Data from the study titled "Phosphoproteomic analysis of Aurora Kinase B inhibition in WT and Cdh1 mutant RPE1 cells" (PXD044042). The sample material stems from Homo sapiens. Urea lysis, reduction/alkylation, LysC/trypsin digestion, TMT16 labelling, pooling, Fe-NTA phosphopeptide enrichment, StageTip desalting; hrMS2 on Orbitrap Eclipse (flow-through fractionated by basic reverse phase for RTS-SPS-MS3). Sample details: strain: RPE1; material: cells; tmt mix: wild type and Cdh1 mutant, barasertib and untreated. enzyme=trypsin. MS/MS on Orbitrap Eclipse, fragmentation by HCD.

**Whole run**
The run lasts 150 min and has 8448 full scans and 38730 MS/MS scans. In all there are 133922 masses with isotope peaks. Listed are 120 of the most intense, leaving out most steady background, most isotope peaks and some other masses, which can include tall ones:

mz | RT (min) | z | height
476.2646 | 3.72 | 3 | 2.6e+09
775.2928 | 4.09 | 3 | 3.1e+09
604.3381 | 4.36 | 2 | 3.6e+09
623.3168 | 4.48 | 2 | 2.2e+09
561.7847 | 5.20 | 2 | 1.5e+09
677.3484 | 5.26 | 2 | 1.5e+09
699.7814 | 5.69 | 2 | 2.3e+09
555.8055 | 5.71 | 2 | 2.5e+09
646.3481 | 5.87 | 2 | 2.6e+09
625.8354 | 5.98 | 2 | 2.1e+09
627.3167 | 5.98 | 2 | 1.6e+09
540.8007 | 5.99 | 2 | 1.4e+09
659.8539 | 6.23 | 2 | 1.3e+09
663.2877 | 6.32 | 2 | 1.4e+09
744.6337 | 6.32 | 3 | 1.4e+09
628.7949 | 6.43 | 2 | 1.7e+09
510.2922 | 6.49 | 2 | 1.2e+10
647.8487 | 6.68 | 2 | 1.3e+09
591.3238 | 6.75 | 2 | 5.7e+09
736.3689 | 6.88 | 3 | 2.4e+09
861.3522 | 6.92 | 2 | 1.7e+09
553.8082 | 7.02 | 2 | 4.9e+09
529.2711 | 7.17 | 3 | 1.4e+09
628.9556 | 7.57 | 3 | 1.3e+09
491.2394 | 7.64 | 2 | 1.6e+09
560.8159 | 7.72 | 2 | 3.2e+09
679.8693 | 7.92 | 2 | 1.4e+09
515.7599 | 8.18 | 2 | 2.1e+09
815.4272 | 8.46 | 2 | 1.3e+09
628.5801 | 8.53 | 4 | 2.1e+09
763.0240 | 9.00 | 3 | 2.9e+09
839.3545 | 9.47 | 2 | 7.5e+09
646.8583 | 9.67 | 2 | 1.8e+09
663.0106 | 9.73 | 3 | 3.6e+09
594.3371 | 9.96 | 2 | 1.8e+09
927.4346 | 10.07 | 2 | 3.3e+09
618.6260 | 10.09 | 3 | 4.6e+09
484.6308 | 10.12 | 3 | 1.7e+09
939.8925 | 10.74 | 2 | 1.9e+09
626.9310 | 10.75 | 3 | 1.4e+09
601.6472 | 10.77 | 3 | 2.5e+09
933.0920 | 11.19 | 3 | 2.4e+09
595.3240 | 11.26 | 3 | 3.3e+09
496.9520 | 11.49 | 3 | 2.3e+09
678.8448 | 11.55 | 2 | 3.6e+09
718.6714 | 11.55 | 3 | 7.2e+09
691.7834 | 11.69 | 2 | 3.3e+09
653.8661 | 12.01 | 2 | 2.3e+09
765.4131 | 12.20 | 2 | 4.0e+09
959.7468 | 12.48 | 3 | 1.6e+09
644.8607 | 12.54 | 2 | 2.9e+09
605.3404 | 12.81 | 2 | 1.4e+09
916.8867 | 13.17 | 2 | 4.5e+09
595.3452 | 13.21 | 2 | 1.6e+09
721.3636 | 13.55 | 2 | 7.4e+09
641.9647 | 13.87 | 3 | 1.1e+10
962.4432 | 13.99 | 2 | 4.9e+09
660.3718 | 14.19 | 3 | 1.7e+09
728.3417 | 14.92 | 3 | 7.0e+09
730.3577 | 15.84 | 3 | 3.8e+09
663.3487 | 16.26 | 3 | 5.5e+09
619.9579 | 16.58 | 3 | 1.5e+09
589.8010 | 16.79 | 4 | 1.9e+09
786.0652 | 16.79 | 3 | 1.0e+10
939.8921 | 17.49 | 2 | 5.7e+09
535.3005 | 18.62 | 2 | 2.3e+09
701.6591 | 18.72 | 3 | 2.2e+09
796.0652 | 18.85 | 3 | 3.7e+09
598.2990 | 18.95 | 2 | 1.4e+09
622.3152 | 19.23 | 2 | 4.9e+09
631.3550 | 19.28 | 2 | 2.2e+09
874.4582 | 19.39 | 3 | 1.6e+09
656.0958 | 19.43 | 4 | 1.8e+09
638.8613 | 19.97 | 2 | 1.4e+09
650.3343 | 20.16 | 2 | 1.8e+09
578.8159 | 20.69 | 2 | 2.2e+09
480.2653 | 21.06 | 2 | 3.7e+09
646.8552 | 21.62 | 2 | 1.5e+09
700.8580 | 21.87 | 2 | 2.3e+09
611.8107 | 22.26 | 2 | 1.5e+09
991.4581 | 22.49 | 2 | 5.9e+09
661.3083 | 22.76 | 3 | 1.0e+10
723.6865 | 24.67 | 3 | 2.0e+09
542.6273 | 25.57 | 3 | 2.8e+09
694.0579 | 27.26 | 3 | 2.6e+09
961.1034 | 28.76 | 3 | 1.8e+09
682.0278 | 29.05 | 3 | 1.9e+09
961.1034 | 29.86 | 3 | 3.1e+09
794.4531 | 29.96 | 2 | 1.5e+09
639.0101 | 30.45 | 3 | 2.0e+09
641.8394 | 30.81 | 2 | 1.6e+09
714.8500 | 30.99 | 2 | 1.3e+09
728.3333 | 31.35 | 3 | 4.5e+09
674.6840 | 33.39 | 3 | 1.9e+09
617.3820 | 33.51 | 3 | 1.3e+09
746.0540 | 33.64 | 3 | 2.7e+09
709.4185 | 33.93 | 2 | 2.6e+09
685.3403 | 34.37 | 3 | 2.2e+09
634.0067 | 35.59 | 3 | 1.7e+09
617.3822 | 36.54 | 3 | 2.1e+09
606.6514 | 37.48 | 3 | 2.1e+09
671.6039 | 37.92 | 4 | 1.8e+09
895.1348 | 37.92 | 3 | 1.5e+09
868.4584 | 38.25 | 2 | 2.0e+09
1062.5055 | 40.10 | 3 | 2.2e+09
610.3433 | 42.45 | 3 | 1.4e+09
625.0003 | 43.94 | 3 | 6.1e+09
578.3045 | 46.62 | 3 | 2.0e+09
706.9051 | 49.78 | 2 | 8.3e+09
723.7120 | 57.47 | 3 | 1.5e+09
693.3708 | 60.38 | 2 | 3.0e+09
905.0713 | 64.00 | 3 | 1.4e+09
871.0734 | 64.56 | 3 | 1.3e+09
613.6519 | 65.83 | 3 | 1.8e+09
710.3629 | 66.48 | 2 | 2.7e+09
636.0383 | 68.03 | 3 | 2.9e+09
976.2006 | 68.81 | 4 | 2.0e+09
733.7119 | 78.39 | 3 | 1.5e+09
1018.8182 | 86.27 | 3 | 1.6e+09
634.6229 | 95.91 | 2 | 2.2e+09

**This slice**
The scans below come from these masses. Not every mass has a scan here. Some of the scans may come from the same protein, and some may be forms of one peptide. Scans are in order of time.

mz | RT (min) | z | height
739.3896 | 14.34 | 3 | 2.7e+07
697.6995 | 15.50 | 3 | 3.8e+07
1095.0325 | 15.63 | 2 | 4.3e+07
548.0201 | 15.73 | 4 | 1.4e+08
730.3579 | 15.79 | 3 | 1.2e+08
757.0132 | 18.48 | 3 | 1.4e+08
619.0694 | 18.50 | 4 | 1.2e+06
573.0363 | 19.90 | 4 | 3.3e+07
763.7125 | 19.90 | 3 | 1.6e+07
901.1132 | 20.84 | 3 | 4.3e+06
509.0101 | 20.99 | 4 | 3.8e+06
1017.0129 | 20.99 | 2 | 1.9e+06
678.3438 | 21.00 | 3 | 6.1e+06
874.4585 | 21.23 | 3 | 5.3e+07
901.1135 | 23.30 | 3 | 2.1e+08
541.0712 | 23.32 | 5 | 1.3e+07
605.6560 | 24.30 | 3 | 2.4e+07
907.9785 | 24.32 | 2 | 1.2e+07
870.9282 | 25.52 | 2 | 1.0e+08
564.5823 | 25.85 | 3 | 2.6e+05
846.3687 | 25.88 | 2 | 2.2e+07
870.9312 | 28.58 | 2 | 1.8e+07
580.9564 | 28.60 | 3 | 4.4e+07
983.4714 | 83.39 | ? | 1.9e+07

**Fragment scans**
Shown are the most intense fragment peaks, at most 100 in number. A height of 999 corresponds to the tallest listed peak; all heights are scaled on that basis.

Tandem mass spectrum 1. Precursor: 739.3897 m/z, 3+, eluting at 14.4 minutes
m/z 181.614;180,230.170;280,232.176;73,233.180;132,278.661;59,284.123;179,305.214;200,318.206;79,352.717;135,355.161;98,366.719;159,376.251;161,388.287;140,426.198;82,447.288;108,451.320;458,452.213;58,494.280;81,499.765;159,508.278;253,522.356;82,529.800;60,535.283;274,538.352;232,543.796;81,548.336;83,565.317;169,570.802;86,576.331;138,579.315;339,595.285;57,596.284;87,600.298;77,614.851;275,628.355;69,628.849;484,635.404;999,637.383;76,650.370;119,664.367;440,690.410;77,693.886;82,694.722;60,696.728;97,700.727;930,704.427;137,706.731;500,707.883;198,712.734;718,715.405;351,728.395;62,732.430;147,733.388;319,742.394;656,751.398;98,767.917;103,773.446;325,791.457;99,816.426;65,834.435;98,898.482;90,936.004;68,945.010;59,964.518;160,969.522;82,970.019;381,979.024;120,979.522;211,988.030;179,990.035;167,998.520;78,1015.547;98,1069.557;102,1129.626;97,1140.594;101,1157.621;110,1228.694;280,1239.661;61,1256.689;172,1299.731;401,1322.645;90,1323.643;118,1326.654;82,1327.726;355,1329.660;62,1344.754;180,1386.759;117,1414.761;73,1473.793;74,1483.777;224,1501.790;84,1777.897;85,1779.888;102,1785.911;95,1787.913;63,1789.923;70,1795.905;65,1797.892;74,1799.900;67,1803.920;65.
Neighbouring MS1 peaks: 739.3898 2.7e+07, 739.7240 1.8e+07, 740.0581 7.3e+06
Putative peptide: [TMTpro]-AAERPGEAAVASS[Phospho]PSK[TMTpro] - very strong, 99%
Source protein: Myristoylated alanine-rich C-kinase substrate (MARCKS, P29966)
Interpreted peaks:
mz,ion
284.123,PGE internal
305.214,intact tag
318.206,y3(2+)
352.717,y4-H3PO4(2+)
355.161,PGEA internal
366.719,b4(2+)
376.251,b1
426.198,PGEAA internal
447.288,b2
451.320,y1
499.765,b7-NH3(2+)
508.278,b7(2+)
535.283,b8-NH3(2+)
538.352,y2
543.796,b8(2+)
548.336,a3
570.802,b9-NH3(2+)
576.331,b3
579.315,b9(2+)
628.849,b10(2+)
635.404,y3
664.367,b11(2+)
693.886,y12-H3PO4(2+)
704.427,y4-H3PO4
706.731,precursor-H3PO4(3+)
707.883,b12(2+)
715.405,b4-NH3
732.430,b4
733.388,precursor-H2O(3+)
742.394,b13-H3PO4(2+)
791.457,y5-H3PO4
834.435,b15-H3PO4(2+)
998.520,b7-NH3
1015.547,b7
1069.557,b8-NH3
1129.626,a9
1140.594,b9-NH3
1157.621,b9
1228.694,a10
1239.661,b10-NH3
1256.689,b10
1299.731,a11
1327.726,b11
1386.759,y12-H3PO4
1414.761,b12
1483.777,b13-H3PO4

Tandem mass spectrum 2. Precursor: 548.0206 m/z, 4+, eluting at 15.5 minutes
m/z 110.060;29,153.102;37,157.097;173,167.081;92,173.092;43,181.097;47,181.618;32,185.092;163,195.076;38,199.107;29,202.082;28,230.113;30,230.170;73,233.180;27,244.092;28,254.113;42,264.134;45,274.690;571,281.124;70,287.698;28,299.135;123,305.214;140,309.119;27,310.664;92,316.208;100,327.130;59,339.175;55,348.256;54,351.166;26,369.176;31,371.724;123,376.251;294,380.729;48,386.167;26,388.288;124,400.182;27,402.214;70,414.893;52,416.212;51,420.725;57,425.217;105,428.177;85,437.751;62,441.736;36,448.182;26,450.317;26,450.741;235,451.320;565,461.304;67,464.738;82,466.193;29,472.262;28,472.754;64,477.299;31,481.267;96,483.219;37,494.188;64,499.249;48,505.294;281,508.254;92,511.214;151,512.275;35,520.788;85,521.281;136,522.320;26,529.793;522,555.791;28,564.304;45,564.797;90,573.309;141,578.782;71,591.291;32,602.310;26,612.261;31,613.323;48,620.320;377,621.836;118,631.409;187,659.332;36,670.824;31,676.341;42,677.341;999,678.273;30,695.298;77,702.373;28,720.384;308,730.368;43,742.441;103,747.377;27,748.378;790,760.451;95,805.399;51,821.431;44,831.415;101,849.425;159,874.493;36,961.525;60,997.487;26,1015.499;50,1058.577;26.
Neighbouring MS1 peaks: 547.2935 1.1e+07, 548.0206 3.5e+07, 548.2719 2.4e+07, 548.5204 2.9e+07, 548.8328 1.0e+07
Putative peptide: [TMTpro]-AEDGATPSPSNET[Phospho]PK[TMTpro] - very strong, 99%
Source protein: Myristoylated alanine-rich C-kinase substrate (MARCKS, P29966)
Interpreted peaks:
mz,ion
157.097,PS-CO internal
167.081,PS-H2O internal
173.092,AT internal
181.097,TP-H2O internal
185.092,PS internal
199.107,TP internal
202.082,SN internal
230.113,GAT internal
244.092,NE internal
274.690,y2(2+)
281.124,PSN-H2O internal
299.135,PSN internal
305.214,intact tag
316.208,y3-H3PO4(2+)
348.256,a1
369.176,PSPS internal
376.251,b1
380.729,y4-H3PO4(2+)
386.167,SPSN internal
428.177,PSNE internal
437.751,y5-H3PO4(2+)
451.320,y1
477.299,a2
481.267,y6-H3PO4(2+)
483.219,PSPSN internal
505.294,b2
529.793,y7-H3PO4(2+)
573.309,y8-H3PO4(2+)
578.782,y7(2+)
602.310,b3-H2O
612.261,PSPSNE internal
620.320,b3
621.836,y9-H3PO4(2+)
631.409,y3-H3PO4
659.332,b4-H2O
670.824,y9(2+)
677.341,b4
720.384,a5
730.368,b5-H2O
748.378,b5
760.451,y4-H3PO4
821.431,a6
831.415,b6-H2O
849.425,b6
874.493,y5-H3PO4
961.525,y6-H3PO4
1015.499,b8-H2O
1058.577,y7-H3PO4

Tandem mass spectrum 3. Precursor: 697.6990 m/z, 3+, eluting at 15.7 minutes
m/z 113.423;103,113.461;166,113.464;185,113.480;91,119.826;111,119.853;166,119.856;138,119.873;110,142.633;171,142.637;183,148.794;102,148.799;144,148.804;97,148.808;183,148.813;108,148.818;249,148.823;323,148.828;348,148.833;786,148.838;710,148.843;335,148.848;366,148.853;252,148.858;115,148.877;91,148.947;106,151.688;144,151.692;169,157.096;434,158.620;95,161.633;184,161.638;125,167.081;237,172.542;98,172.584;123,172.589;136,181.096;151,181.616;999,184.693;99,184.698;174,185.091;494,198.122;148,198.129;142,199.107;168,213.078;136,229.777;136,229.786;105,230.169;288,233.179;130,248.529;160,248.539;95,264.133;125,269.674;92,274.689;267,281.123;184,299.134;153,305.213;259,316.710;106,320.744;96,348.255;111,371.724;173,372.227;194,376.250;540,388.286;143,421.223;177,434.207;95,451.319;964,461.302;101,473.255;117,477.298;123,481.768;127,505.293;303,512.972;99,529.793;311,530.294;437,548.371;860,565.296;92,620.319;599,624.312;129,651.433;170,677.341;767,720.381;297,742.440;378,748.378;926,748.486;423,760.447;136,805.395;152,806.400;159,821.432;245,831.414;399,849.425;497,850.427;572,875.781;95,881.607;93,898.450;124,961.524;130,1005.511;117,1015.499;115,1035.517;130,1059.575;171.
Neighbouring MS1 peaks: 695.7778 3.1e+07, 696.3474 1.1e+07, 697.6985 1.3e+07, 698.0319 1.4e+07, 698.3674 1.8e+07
Relative to scan 2, the neutral mass is about 97.98 Da lighter. Recurring here: scan 2's b1, b2, b3, b4, b5, b6, y1 and y2(2+). Moved by the same mass, divided by the ion's charge: scan 2's y7(2+) to 529.793.
Putative peptide: [TMTpro]-AEDGATPSPSNET[Dehydrated]PK[TMTpro] - weak, 50%; else [TMTpro]-AEDGATPSPSNE[Dehydrated]TPK[TMTpro] - very weak, 20%; else [TMTpro]-AEDGATPSPS[Dehydrated]NETPK[TMTpro] - very weak, 15%
Source protein: Myristoylated alanine-rich C-kinase substrate (MARCKS, P29966)
Interpreted peaks, assuming the first:
mz,ion
274.689,y2(2+)
281.123,PSN-H2O internal
299.134,PSN internal
305.213,intact tag
348.255,a1
371.724,y4-H2O(2+)
376.250,b1
451.319,y1
477.298,a2
505.293,b2
529.793,y7(2+)
548.371,y2
620.319,b3
677.341,b4
720.381,a5
742.440,y4-H2O
748.378,b5
760.447,y4
821.432,a6
831.414,b6-H2O
849.425,b6
961.524,y6
1015.499,b8-H2O

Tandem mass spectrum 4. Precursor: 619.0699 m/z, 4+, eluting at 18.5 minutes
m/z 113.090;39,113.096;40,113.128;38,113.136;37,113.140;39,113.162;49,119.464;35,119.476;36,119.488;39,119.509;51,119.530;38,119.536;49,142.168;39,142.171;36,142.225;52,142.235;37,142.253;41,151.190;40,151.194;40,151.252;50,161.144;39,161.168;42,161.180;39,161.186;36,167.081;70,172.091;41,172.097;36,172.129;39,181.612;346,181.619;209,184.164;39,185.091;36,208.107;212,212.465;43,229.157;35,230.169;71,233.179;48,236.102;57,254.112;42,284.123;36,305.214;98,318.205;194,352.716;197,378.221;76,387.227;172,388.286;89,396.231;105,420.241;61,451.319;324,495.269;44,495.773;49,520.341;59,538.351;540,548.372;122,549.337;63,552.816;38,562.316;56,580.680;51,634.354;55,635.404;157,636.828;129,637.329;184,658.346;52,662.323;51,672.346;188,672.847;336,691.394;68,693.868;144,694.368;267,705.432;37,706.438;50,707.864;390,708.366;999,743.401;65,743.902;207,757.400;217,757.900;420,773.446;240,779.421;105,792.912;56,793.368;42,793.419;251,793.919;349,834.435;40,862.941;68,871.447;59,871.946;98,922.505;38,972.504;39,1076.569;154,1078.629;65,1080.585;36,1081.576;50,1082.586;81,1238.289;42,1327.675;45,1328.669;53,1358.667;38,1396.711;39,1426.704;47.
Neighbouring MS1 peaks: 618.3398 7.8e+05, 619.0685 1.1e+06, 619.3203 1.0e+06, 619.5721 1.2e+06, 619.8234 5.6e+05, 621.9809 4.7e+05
Compared with scan 1, the neutral mass is about 257.10 Da heavier. Shared peaks include that scan's y1, y2, y3 and y3(2+). Moved by the same mass, divided by the ion's charge: that scan's b4(2+) to 495.269 (b7(2+) here), b7(2+) to 636.828 (b10(2+) here), b8(2+) to 672.346 (b11(2+) here), b9(2+) to 707.864 (b12(2+) here), b10(2+) to 757.400 (b13(2+) here).
Putative peptide: [TMTpro]-GEAAAERPGEAAVASS[Phospho]PSK[TMTpro] - very strong, 98%
Source protein: Myristoylated alanine-rich C-kinase substrate (MARCKS, P29966)
Interpreted peaks:
mz,ion
284.123,PGE internal
305.214,intact tag
318.205,y3(2+)
352.716,y4-H3PO4(2+)
396.231,y5-H3PO4(2+)
451.319,y1
495.269,b7(2+)
495.773,b7(2+) isotope
520.341,y2-H2O
538.351,y2
562.316,b3
635.404,y3
636.828,b10(2+)
637.329,b10(2+) isotope
672.346,b11(2+)
707.864,b12(2+)
757.400,b13(2+)
792.912,b14(2+)
972.504,b7-NH3
1396.711,b12-H2O

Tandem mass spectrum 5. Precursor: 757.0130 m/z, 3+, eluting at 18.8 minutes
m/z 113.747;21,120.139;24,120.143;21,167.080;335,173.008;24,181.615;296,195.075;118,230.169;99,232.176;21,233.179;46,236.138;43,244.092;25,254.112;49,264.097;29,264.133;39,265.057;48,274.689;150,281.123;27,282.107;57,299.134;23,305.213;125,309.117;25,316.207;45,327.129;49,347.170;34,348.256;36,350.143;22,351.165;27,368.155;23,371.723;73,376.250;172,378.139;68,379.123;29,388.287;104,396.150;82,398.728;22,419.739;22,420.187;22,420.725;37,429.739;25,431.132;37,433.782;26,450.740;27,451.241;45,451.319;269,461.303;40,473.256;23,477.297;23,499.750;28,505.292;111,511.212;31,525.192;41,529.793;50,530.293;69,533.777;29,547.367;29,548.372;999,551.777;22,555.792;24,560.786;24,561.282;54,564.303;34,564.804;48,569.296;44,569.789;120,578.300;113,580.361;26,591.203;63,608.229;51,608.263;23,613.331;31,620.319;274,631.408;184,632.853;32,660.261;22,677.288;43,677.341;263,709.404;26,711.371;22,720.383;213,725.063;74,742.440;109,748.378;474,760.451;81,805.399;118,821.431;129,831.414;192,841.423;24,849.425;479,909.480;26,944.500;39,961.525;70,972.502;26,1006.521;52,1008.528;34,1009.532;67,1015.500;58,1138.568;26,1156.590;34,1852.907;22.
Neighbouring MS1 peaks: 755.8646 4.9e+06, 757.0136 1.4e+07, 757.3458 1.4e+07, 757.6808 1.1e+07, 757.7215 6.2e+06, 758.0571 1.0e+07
Compared with scan 2, this peptide measures about 79.96 Da heavier. Recurring here: scan 2's b1, b2, b3, b4, b5, b6, y1 and y2(2+).
Putative peptide: [TMTpro]-AEDGATPS[Phospho]PSNET[Phospho]PK[TMTpro] - very strong, 99%
Source protein: Myristoylated alanine-rich C-kinase substrate (MARCKS, P29966)
Interpreted peaks:
mz,ion
244.092,NE internal
265.057,PS[Phospho] internal
274.689,y2(2+)
281.123,PSN-H2O internal
299.134,PSN internal
305.213,intact tag
316.207,y3-H3PO4(2+)
348.256,a1
376.250,b1
451.319,y1
477.297,a2
505.292,b2
529.793,y7-H3PO4(2+)
548.372,y2
620.319,b3
631.408,y3-H3PO4
677.341,b4
711.371,y3-H2O
720.383,a5
748.378,b5
760.451,y4-H3PO4
821.431,a6
831.414,b6-H2O
849.425,b6
961.525,y6-H3PO4
1015.500,b8-H3PO4

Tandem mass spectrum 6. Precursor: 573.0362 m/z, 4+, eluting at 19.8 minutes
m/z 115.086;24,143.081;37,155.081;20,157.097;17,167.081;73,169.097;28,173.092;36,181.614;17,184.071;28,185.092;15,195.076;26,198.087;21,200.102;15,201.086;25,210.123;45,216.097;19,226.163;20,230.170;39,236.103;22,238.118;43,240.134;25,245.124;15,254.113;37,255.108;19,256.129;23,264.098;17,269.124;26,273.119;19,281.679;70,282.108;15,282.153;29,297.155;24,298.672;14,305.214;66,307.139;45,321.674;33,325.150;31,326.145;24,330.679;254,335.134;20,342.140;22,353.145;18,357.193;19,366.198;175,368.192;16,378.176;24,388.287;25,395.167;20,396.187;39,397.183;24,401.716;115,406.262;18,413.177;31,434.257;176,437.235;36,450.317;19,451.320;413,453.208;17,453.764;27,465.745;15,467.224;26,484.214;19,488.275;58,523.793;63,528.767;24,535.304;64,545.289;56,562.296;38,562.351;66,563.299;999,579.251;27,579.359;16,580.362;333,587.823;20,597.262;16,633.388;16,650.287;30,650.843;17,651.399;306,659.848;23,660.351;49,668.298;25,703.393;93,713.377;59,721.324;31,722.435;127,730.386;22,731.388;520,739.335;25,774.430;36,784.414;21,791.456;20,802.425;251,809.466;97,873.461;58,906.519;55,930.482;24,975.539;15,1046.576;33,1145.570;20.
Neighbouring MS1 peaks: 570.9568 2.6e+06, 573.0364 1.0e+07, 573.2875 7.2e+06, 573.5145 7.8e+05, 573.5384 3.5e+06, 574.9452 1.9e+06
Putative peptide: [TMTpro]-EEPAAAGSGAAS[Phospho]PSAAEK[TMTpro] - very strong, 99%
Source protein: Myristoylated alanine-rich C-kinase substrate (MARCKS, P29966)
Interpreted peaks:
mz,ion
115.086,AA-CO internal
143.081,AA internal
157.097,PS-CO internal
167.081,PS-H2O internal
169.097,PA internal
173.092,AE-CO internal
185.092,PS internal
198.087,AGS-H2O internal
200.102,AAG internal
201.086,AE internal
216.097,AGS internal
226.163,y1(2+)
238.118,PSA-H2O internal
240.134,PAA internal
256.129,PSA internal
273.119,AGSG internal
281.679,y2-H2O(2+)
305.214,intact tag
368.192,PAAAG internal
406.262,a1
434.257,b1
451.320,y1
453.764,y6(2+)
488.275,y7-H3PO4(2+)
523.793,y8-H3PO4(2+)
535.304,a2
545.289,b2-H2O
562.351,y2-H2O
563.299,b2
580.362,y2
587.823,y10-H3PO4(2+)
633.388,y3-H2O
651.399,y3
659.848,y12-H3PO4(2+)
660.351,b3
703.393,a4
713.377,b4-H2O
722.435,y4
731.388,b4
774.430,a5
784.414,b5-H2O
791.456,y5-H2O
802.425,b5
809.466,y5
873.461,b6
906.519,y6
930.482,b7
975.539,y7-H3PO4
1046.576,y8-H3PO4
1145.570,b10

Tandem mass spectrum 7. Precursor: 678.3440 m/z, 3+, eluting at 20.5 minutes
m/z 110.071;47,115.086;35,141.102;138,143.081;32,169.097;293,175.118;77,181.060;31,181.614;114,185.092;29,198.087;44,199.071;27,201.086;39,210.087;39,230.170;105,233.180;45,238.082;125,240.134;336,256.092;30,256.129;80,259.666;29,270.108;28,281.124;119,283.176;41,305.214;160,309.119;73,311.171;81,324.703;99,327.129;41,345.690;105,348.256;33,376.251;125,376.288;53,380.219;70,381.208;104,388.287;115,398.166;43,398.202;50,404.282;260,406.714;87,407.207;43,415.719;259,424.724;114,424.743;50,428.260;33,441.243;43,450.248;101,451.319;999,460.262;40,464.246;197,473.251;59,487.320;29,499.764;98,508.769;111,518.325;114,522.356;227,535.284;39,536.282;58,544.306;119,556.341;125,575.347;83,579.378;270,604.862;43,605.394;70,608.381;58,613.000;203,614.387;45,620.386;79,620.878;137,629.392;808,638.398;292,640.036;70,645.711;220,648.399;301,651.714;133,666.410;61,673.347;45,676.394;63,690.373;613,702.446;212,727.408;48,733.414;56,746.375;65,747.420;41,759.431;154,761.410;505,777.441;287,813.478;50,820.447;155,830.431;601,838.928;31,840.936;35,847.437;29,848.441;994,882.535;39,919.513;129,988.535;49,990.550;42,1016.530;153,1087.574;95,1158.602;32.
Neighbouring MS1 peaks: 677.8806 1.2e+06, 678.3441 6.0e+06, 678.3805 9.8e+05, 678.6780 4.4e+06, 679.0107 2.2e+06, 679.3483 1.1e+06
Putative peptide: [TMTpro]-VNGDASPAAAES[Phospho]GAK[TMTpro] - very strong, 99%
Source protein: Myristoylated alanine-rich C-kinase substrate (MARCKS, P29966)
Interpreted peaks:
mz,ion
115.086,AA-CO internal
141.102,PA-CO internal
143.081,AA internal
169.097,PA internal
185.092,SP internal
201.086,AE internal
240.134,PAA internal
256.129,ASP internal
305.214,intact tag
311.171,PAAA internal
324.703,y4-H3PO4(2+)
376.288,a1
404.282,b1
424.743,y6-H3PO4(2+)
451.319,y1
460.262,y7-H3PO4(2+)
518.325,b2
522.356,y2
544.306,y9-H3PO4(2+)
575.347,b3
579.378,y3
648.399,y4-H3PO4
673.347,b4-NH3
690.373,b4
733.414,a5
746.375,y4
761.410,b5
777.441,y5-H3PO4
820.447,a6
830.431,b6-H2O
848.441,b6
919.513,y7-H3PO4
988.535,a8
990.550,y8-H3PO4
1016.530,b8
1087.574,b9
1158.602,b10

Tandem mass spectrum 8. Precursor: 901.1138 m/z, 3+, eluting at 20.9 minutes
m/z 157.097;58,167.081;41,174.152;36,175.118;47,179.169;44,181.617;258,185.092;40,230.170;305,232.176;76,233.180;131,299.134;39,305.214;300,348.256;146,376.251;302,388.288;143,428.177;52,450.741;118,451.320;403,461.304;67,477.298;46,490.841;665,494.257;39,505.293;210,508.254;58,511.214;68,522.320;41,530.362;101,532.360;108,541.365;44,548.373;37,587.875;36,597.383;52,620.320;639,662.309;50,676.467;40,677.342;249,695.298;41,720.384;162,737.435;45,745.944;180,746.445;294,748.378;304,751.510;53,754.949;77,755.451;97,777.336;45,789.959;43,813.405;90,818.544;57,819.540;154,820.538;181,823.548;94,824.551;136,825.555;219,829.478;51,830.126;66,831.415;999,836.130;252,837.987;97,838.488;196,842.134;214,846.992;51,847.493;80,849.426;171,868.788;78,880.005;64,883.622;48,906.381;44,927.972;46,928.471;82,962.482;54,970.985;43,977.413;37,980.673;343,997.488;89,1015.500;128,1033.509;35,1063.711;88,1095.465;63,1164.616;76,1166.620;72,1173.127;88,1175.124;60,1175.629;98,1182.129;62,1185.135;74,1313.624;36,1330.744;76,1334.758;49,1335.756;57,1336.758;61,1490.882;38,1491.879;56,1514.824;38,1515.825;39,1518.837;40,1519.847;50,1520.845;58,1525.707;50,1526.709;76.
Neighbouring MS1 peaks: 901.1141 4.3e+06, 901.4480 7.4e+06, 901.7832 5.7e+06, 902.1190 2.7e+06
Against scan 5, this peptide measures about 432.30 Da heavier. The peaks in common include scan 5's b1, b2, b3, b4, b5 and y1. Shifted by that mass, divided by the ion's charge: that scan's y2 to 980.673 (y3 here), y2(2+) to 490.841 (y3(2+) here).
Putative peptide: [TMTpro]-AEDGAT[Phospho]PSPSNET[Phospho]PK[TMTpro]K[TMTpro] - weak, 60%; else [TMTpro]-AEDGATPS[Phospho]PSNET[Phospho]PK[TMTpro]K[TMTpro] - very weak, 35%
Source protein: Myristoylated alanine-rich C-kinase substrate (MARCKS, P29966)
Interpreted peaks, assuming the first:
mz,ion
157.097,PS-CO internal
167.081,PS-H2O internal
185.092,PS internal
299.134,PSN internal
305.214,intact tag
348.256,a1
376.251,b1
428.177,PSNE internal
451.320,y1
477.298,a2
490.841,y3(2+)
505.293,b2
530.362,PK[TMTpro] internal
532.360,y4-H3PO4(2+)
620.320,b3
677.342,b4
720.384,a5
745.944,y8-H3PO4(2+)
746.445,y8-H3PO4(2+) isotope
748.378,b5
831.415,b6-H3PO4
837.987,y10-H3PO4(2+)
883.622,y2
928.471,b7-H3PO4
980.673,y3
1015.500,b8-H3PO4
1063.711,y4-H3PO4
1095.465,b8-H2O
1313.624,b11-H3PO4
1490.882,y8-H3PO4
1491.879,y8-H3PO4 isotope

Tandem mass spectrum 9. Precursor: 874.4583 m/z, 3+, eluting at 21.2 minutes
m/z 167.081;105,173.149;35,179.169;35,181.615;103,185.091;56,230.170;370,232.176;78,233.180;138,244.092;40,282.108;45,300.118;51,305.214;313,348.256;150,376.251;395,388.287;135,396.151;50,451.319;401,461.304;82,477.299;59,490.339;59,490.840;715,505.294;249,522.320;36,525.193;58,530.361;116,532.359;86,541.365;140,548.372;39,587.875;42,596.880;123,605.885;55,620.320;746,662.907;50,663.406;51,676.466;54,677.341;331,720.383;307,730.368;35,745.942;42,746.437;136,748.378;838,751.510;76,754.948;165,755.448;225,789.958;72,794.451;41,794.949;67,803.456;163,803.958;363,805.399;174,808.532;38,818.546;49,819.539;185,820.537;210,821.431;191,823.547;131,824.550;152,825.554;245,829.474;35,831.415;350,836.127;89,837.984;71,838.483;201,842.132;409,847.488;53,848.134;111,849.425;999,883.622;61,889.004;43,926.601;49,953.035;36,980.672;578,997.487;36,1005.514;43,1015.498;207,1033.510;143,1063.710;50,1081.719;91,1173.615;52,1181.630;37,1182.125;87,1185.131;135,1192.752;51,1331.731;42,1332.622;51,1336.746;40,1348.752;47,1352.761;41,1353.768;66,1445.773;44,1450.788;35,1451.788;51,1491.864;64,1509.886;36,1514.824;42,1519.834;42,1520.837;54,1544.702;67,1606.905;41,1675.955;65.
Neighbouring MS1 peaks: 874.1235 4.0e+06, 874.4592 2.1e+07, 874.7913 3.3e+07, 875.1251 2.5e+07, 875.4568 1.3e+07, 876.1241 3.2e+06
Against scan 5, the neutral mass is about 352.34 Da heavier. Recurring here: that scan's b1, b2, b3, b4, b5, b6 and y1.
Putative peptide: [TMTpro]-AEDGATPSPS[Phospho]NETPK[TMTpro]K[TMTpro] - weak, 50%; else [TMTpro]-AEDGATPS[Phospho]PSNETPK[TMTpro]K[TMTpro] - weak, 45%
Source protein: Myristoylated alanine-rich C-kinase substrate (MARCKS, P29966)
Interpreted peaks, assuming the first:
mz,ion
167.081,PS-H2O internal
185.091,PS internal
244.092,NE internal
305.214,intact tag
348.256,a1
376.251,b1
451.319,y1
477.299,a2
490.840,y3(2+)
505.294,b2
530.361,PK[TMTpro] internal
532.359,y4-H2O(2+)
541.365,y4(2+)
596.880,y5-H2O(2+)
605.885,y5(2+)
620.320,b3
662.907,y6(2+)
663.406,y6(2+) isotope
677.341,b4
720.383,a5
730.368,b5-H2O
745.942,y8-H3PO4(2+)
748.378,b5
821.431,a6
831.415,b6-H2O
837.984,y10-H3PO4(2+)
849.425,b6
883.622,y2
980.672,y3
1005.514,a8
1015.498,b8-H2O
1033.510,b8
1063.710,y4-H2O
1081.719,y4
1192.752,y5-H2O

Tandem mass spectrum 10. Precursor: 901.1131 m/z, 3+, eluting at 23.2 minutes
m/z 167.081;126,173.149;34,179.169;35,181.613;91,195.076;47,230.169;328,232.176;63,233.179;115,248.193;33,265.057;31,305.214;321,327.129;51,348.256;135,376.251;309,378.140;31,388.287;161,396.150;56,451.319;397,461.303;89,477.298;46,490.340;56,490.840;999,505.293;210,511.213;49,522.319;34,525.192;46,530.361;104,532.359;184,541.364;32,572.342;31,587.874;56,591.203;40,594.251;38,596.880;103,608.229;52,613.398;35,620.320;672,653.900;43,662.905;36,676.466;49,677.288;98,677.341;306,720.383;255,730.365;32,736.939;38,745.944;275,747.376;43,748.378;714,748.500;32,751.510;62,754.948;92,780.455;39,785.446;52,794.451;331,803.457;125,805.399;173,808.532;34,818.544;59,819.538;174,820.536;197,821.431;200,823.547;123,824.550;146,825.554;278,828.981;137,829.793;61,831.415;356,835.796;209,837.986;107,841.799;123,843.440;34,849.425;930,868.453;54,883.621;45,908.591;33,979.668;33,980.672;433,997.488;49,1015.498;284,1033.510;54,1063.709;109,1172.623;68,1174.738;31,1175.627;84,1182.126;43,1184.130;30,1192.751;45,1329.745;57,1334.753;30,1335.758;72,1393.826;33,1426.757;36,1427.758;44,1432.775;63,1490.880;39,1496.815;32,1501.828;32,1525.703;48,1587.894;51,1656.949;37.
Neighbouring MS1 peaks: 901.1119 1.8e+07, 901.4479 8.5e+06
Against scan 5, this peptide measures about 432.30 Da heavier. Recurring here: scan 5's b1, b2, b3, b4, b5, b6 and y1. Moved by the same mass, divided by the ion's charge: scan 5's y2 to 980.672 (y3 here), y2(2+) to 490.840 (y3(2+) here).
Putative peptide: [TMTpro]-AEDGATPS[Phospho]PSNET[Phospho]PK[TMTpro]K[TMTpro] - strong, 85%; else [TMTpro]-AEDGAT[Phospho]PSPSNET[Phospho]PK[TMTpro]K[TMTpro] - very weak, 15%
Source protein: Myristoylated alanine-rich C-kinase substrate (MARCKS, P29966)
Interpreted peaks, assuming the first:
mz,ion
265.057,PS[Phospho] internal
305.214,intact tag
348.256,a1
376.251,b1
451.319,y1
477.298,a2
490.840,y3(2+)
505.293,b2
530.361,PK[TMTpro] internal
532.359,y4-H3PO4(2+)
572.342,y4-H2O(2+)
596.880,y5-H3PO4(2+)
620.320,b3
653.900,y6-H3PO4(2+)
677.341,b4
720.383,a5
730.365,b5-H2O
745.944,y8-H3PO4(2+)
748.378,b5
821.431,a6
831.415,b6-H2O
849.425,b6
868.453,precursor-H3PO4(3+)
883.621,y2
980.672,y3
1015.498,b8-H3PO4
1063.709,y4-H3PO4
1192.751,y5-H3PO4
1393.826,y7-H3PO4
1490.880,y8-H3PO4

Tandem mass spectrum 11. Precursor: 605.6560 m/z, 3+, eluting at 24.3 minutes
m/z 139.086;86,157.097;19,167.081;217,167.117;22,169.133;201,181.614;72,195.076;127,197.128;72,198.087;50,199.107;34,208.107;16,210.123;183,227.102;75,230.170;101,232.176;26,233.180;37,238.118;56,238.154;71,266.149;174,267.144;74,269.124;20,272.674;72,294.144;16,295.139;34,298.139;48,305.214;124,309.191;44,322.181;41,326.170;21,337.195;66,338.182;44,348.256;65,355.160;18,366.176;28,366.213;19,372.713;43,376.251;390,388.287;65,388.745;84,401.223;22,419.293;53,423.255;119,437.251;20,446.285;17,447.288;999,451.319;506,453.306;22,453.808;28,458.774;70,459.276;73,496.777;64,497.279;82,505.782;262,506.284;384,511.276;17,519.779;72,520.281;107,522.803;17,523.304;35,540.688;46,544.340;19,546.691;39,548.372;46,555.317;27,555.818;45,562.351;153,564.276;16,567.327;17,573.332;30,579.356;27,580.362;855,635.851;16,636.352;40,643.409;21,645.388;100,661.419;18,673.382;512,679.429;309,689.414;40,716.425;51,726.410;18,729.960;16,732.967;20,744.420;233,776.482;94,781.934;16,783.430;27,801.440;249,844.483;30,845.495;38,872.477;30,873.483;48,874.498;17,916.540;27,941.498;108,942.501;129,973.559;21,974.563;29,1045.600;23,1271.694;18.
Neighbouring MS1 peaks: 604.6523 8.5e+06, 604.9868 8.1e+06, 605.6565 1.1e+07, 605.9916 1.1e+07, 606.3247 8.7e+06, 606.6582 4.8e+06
Putative peptide: [TMTpro]-AAPEAGAS[Phospho]PVEK[TMTpro] - very strong, 99%
Source protein: Myristoylated alanine-rich C-kinase substrate (MARCKS, P29966)
Interpreted peaks:
mz,ion
169.133,PV-CO internal
197.128,PV internal
199.107,PE-CO internal
227.102,PE internal
298.139,APE internal
305.214,intact tag
326.170,PVE internal
348.256,a1
355.160,PEAG internal
376.251,b1
388.745,y4(2+)
419.293,a2
423.255,y5-H3PO4(2+)
447.288,b2
451.319,y1
458.774,y6-H3PO4(2+)
459.276,y6-H3PO4(2+) isotope
522.803,y8-H3PO4(2+)
544.340,b3
562.351,y2-H2O
580.362,y2
635.851,y10-H3PO4(2+)
645.388,a4
661.419,y3-H2O
673.382,b4
679.429,y3
716.425,a5
726.410,b5-H2O
744.420,b5
776.482,y4
783.430,b6-H2O
801.440,b6
844.483,a7
845.495,y5-H3PO4
872.477,b7
916.540,y6-H3PO4
941.498,b8-H3PO4
942.501,b8-H3PO4 isotope
973.559,y7-H3PO4

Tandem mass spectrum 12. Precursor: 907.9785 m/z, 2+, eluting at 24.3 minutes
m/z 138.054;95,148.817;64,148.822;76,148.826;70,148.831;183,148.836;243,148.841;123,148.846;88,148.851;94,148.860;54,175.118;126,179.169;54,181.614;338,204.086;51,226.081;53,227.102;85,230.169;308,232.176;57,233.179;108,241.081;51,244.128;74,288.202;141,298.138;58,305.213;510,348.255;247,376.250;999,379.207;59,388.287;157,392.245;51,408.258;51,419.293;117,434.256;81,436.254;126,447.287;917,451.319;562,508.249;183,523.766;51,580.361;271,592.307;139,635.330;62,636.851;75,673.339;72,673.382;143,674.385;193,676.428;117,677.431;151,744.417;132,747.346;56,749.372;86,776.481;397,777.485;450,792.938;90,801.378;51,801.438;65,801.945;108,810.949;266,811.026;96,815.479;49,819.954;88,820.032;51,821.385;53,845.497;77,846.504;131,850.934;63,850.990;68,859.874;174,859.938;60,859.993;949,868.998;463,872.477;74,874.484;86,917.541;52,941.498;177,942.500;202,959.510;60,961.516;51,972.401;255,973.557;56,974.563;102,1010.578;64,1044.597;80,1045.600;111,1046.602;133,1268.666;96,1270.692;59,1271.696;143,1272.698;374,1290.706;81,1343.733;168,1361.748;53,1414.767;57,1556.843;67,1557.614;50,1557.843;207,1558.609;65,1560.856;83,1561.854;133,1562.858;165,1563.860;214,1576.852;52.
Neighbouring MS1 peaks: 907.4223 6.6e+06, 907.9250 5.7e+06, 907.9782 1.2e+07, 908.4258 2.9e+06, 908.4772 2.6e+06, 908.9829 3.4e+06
The same neutral mass as scan 11, at another charge and at about the same time. The peaks in common include that scan's b2, b4, b5, b6, b7, y1, y2 and y4.
Putative peptide: [TMTpro]-AAPEAGAS[Phospho]PVEK[TMTpro] - very strong, 99%
Source protein: Myristoylated alanine-rich C-kinase substrate (MARCKS, P29966)
Interpreted peaks:
mz,ion
298.138,APE internal
305.213,intact tag
348.255,a1
376.250,b1
419.293,a2
447.287,b2
451.319,y1
580.361,y2
673.382,b4
744.417,b5
776.481,y4
801.438,b6
845.497,y5-H3PO4
872.477,b7
941.498,b8-H3PO4
942.500,b8-H3PO4 isotope
973.557,y7-H3PO4
1044.597,y8-H3PO4
1270.692,y10-H3PO4

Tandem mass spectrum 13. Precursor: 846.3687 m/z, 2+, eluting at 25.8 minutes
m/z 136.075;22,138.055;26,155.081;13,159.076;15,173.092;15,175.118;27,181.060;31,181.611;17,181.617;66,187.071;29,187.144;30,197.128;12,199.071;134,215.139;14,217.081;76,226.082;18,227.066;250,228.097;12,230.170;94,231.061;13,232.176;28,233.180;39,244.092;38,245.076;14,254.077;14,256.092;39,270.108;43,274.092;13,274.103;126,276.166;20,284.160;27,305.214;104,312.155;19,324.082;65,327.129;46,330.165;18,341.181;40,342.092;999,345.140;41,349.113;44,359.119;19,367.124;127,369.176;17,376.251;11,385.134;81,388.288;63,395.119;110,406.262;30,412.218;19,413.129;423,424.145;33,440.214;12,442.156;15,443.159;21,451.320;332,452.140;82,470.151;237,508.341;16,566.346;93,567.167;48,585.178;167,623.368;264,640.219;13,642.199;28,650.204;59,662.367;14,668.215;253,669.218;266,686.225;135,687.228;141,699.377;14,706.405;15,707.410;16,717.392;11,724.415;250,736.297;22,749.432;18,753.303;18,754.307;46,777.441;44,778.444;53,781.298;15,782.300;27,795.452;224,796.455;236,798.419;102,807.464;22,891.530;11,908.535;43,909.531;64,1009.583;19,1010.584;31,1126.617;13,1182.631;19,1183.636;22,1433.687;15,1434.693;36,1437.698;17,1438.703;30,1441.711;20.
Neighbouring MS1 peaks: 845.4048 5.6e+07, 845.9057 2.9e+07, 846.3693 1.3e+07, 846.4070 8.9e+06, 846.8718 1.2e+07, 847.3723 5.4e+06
Putative peptide: [Acetyl]-S[Phospho]DDAGDTLATGDK[TMTpro] - very strong, 99%
Source protein: Protein NOXP20 (FAM114A1, Q8IWE2)
Interpreted peaks:
mz,ion
155.081,AT-H2O internal
159.076,TG internal
173.092,AT internal
187.071,DA internal
187.144,TL-CO internal
197.128,TL-H2O internal
199.071,DT-H2O internal
215.139,TL internal
217.081,DT internal
227.066,b2-H3PO4
231.061,DD internal
244.092,DAG internal
256.092,GDT-H2O internal
274.103,GDT internal
305.214,intact tag
312.155,DTL-H2O internal
330.165,DTL internal
342.092,b3-H3PO4
345.140,AGDT internal
359.119,DDAG internal
413.129,b4-H3PO4
451.320,y1
470.151,b5-H3PO4
566.346,y2
585.178,b6-H3PO4
623.368,y3
686.225,b7-H3PO4
706.405,y4-H2O
724.415,y4
777.441,y5-H2O
795.452,y5
908.535,y6
1009.583,y7

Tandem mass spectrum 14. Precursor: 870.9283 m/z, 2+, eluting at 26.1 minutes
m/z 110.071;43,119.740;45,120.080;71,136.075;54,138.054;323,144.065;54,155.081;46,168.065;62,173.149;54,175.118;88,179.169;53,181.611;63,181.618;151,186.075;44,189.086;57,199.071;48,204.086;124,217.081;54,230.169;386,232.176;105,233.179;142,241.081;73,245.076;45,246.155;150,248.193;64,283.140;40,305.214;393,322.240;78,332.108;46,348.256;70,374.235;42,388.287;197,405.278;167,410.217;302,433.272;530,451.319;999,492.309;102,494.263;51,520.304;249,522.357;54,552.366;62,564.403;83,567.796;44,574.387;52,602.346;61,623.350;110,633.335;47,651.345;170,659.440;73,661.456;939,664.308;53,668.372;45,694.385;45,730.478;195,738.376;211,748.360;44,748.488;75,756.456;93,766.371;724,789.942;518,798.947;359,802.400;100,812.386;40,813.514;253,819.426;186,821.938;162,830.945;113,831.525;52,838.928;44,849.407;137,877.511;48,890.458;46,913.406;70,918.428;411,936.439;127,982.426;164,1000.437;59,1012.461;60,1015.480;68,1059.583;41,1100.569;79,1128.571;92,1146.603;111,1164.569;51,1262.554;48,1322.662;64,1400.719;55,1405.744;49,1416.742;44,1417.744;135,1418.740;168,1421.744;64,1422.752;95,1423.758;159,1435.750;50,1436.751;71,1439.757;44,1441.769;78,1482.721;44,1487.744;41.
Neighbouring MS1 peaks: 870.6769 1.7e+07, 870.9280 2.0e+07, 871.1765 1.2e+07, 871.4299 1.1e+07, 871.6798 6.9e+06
Putative peptide: [TMTpro]-QSMDM[Oxidation]S[Phospho]PIK[TMTpro] - very strong, 99%
Source protein: ATP-dependent RNA helicase DHX8 (DHX8, Q14562)
Interpreted peaks:
mz,ion
305.214,intact tag
405.278,a1
433.272,b1
451.319,y1
492.309,a2
520.304,b2
564.403,y2
623.350,a3
633.335,b3-H2O
651.345,b3
661.456,y3
730.478,y4-H3PO4
738.376,a4
748.360,b4-H2O
766.371,b4
821.938,precursor-H3PO4(2+)
838.928,precursor-CH4SO(2+)
849.407,b5-CH4SO
877.511,y5-H3PO4
913.406,b5
982.426,b6-H3PO4

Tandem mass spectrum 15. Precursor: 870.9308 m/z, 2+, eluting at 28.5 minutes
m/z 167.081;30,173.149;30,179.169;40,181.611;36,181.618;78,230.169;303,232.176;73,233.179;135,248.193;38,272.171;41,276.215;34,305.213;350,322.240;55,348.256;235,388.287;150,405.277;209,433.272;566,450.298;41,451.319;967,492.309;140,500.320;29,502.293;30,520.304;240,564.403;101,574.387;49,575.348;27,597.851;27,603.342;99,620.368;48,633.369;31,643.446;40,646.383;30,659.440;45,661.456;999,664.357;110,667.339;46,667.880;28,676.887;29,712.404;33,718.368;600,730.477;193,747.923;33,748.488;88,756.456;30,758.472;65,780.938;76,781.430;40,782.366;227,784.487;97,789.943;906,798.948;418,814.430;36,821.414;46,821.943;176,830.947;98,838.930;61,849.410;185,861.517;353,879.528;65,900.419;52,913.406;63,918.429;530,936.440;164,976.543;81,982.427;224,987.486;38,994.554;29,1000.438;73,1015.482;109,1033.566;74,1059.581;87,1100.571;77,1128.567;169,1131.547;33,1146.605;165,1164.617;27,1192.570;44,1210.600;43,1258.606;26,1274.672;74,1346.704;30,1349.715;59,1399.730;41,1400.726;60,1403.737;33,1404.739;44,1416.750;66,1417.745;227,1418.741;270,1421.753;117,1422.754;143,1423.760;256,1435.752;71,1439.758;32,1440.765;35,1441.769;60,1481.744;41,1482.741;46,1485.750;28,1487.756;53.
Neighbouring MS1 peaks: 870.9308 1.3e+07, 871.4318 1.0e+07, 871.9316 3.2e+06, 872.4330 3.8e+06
Same precursor as scan 14, but 2 min later. A modification may sit on another residue here, which would move the fragments between the two sites. Shared peaks include that scan's b1, b2, b5, y1, y2 and y3.
Putative peptide: [TMTpro]-QSM[Oxidation]DMS[Phospho]PIK[TMTpro] - very strong, 99%
Source protein: ATP-dependent RNA helicase DHX8 (DHX8, Q14562)
Interpreted peaks:
mz,ion
305.213,intact tag
405.277,a1
433.272,b1
451.319,y1
492.309,a2
502.293,b2-H2O
520.304,b2
564.403,y2
603.342,b3-CH4SO
643.446,y3-H2O
661.456,y3
667.339,b3
718.368,b4-CH4SO
730.477,y4-H3PO4
782.366,b4
821.943,precursor-H3PO4(2+)
838.930,precursor-CH4SO(2+)
849.410,b5-CH4SO
861.517,y5-H3PO4
913.406,b5
976.543,y6-H3PO4
982.427,b6-H3PO4
1192.570,b8-H3PO4

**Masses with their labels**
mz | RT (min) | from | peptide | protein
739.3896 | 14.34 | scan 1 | [TMTpro]-AAERPGEAAVASS[Phospho]PSK[TMTpro] | MARCKS
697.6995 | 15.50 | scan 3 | [TMTpro]-AEDGATPSPSNET[Dehydrated]PK[TMTpro] (site uncertain) | MARCKS
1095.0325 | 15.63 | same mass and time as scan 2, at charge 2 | [TMTpro]-AEDGATPSPSNET[Phospho]PK[TMTpro] | MARCKS
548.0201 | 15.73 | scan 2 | [TMTpro]-AEDGATPSPSNET[Phospho]PK[TMTpro] | MARCKS
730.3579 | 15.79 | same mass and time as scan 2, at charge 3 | [TMTpro]-AEDGATPSPSNET[Phospho]PK[TMTpro] | MARCKS
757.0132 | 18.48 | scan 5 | [TMTpro]-AEDGATPS[Phospho]PSNET[Phospho]PK[TMTpro] | MARCKS
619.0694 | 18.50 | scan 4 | [TMTpro]-GEAAAERPGEAAVASS[Phospho]PSK[TMTpro] | MARCKS
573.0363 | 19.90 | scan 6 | [TMTpro]-EEPAAAGSGAAS[Phospho]PSAAEK[TMTpro] | MARCKS
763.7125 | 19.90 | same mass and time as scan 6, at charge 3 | [TMTpro]-EEPAAAGSGAAS[Phospho]PSAAEK[TMTpro] | MARCKS
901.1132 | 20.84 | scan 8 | [TMTpro]-AEDGAT[Phospho]PSPSNET[Phospho]PK[TMTpro]K[TMTpro] (site uncertain) | MARCKS
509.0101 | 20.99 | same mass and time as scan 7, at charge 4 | [TMTpro]-VNGDASPAAAES[Phospho]GAK[TMTpro] | MARCKS
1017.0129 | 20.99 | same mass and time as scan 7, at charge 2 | [TMTpro]-VNGDASPAAAES[Phospho]GAK[TMTpro] | MARCKS
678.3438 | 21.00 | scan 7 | [TMTpro]-VNGDASPAAAES[Phospho]GAK[TMTpro] | MARCKS
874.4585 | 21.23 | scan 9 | [TMTpro]-AEDGATPSPS[Phospho]NETPK[TMTpro]K[TMTpro] (site uncertain) | MARCKS
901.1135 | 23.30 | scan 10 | [TMTpro]-AEDGATPS[Phospho]PSNET[Phospho]PK[TMTpro]K[TMTpro] (site uncertain) | MARCKS
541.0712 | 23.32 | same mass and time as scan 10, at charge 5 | [TMTpro]-AEDGATPS[Phospho]PSNET[Phospho]PK[TMTpro]K[TMTpro] (site uncertain) | MARCKS
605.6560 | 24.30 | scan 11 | [TMTpro]-AAPEAGAS[Phospho]PVEK[TMTpro] | MARCKS
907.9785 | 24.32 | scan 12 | [TMTpro]-AAPEAGAS[Phospho]PVEK[TMTpro] | MARCKS
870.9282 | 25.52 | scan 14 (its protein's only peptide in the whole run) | [TMTpro]-QSMDM[Oxidation]S[Phospho]PIK[TMTpro] | DHX8 (rests on one peptide)
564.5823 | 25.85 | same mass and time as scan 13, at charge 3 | [Acetyl]-S[Phospho]DDAGDTLATGDK[TMTpro] | FAM114A1
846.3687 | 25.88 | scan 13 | [Acetyl]-S[Phospho]DDAGDTLATGDK[TMTpro] | FAM114A1
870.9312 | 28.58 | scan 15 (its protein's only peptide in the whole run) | [TMTpro]-QSM[Oxidation]DMS[Phospho]PIK[TMTpro] | DHX8 (rests on one peptide)
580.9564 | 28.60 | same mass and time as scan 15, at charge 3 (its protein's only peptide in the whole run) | [TMTpro]-QSM[Oxidation]DMS[Phospho]PIK[TMTpro] | DHX8 (rests on one peptide)
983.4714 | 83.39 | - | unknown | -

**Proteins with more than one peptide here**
- Scans 1, 2, 3, 4, 5, 6, 7, 8, 9, 10, 11 and 12: 7 peptides of Myristoylated alanine-rich C-kinase substrate (MARCKS, P29966). These scans cover residues 12-30, 41-55, 70-87, 94-105 and 138-153 of its 332 residues.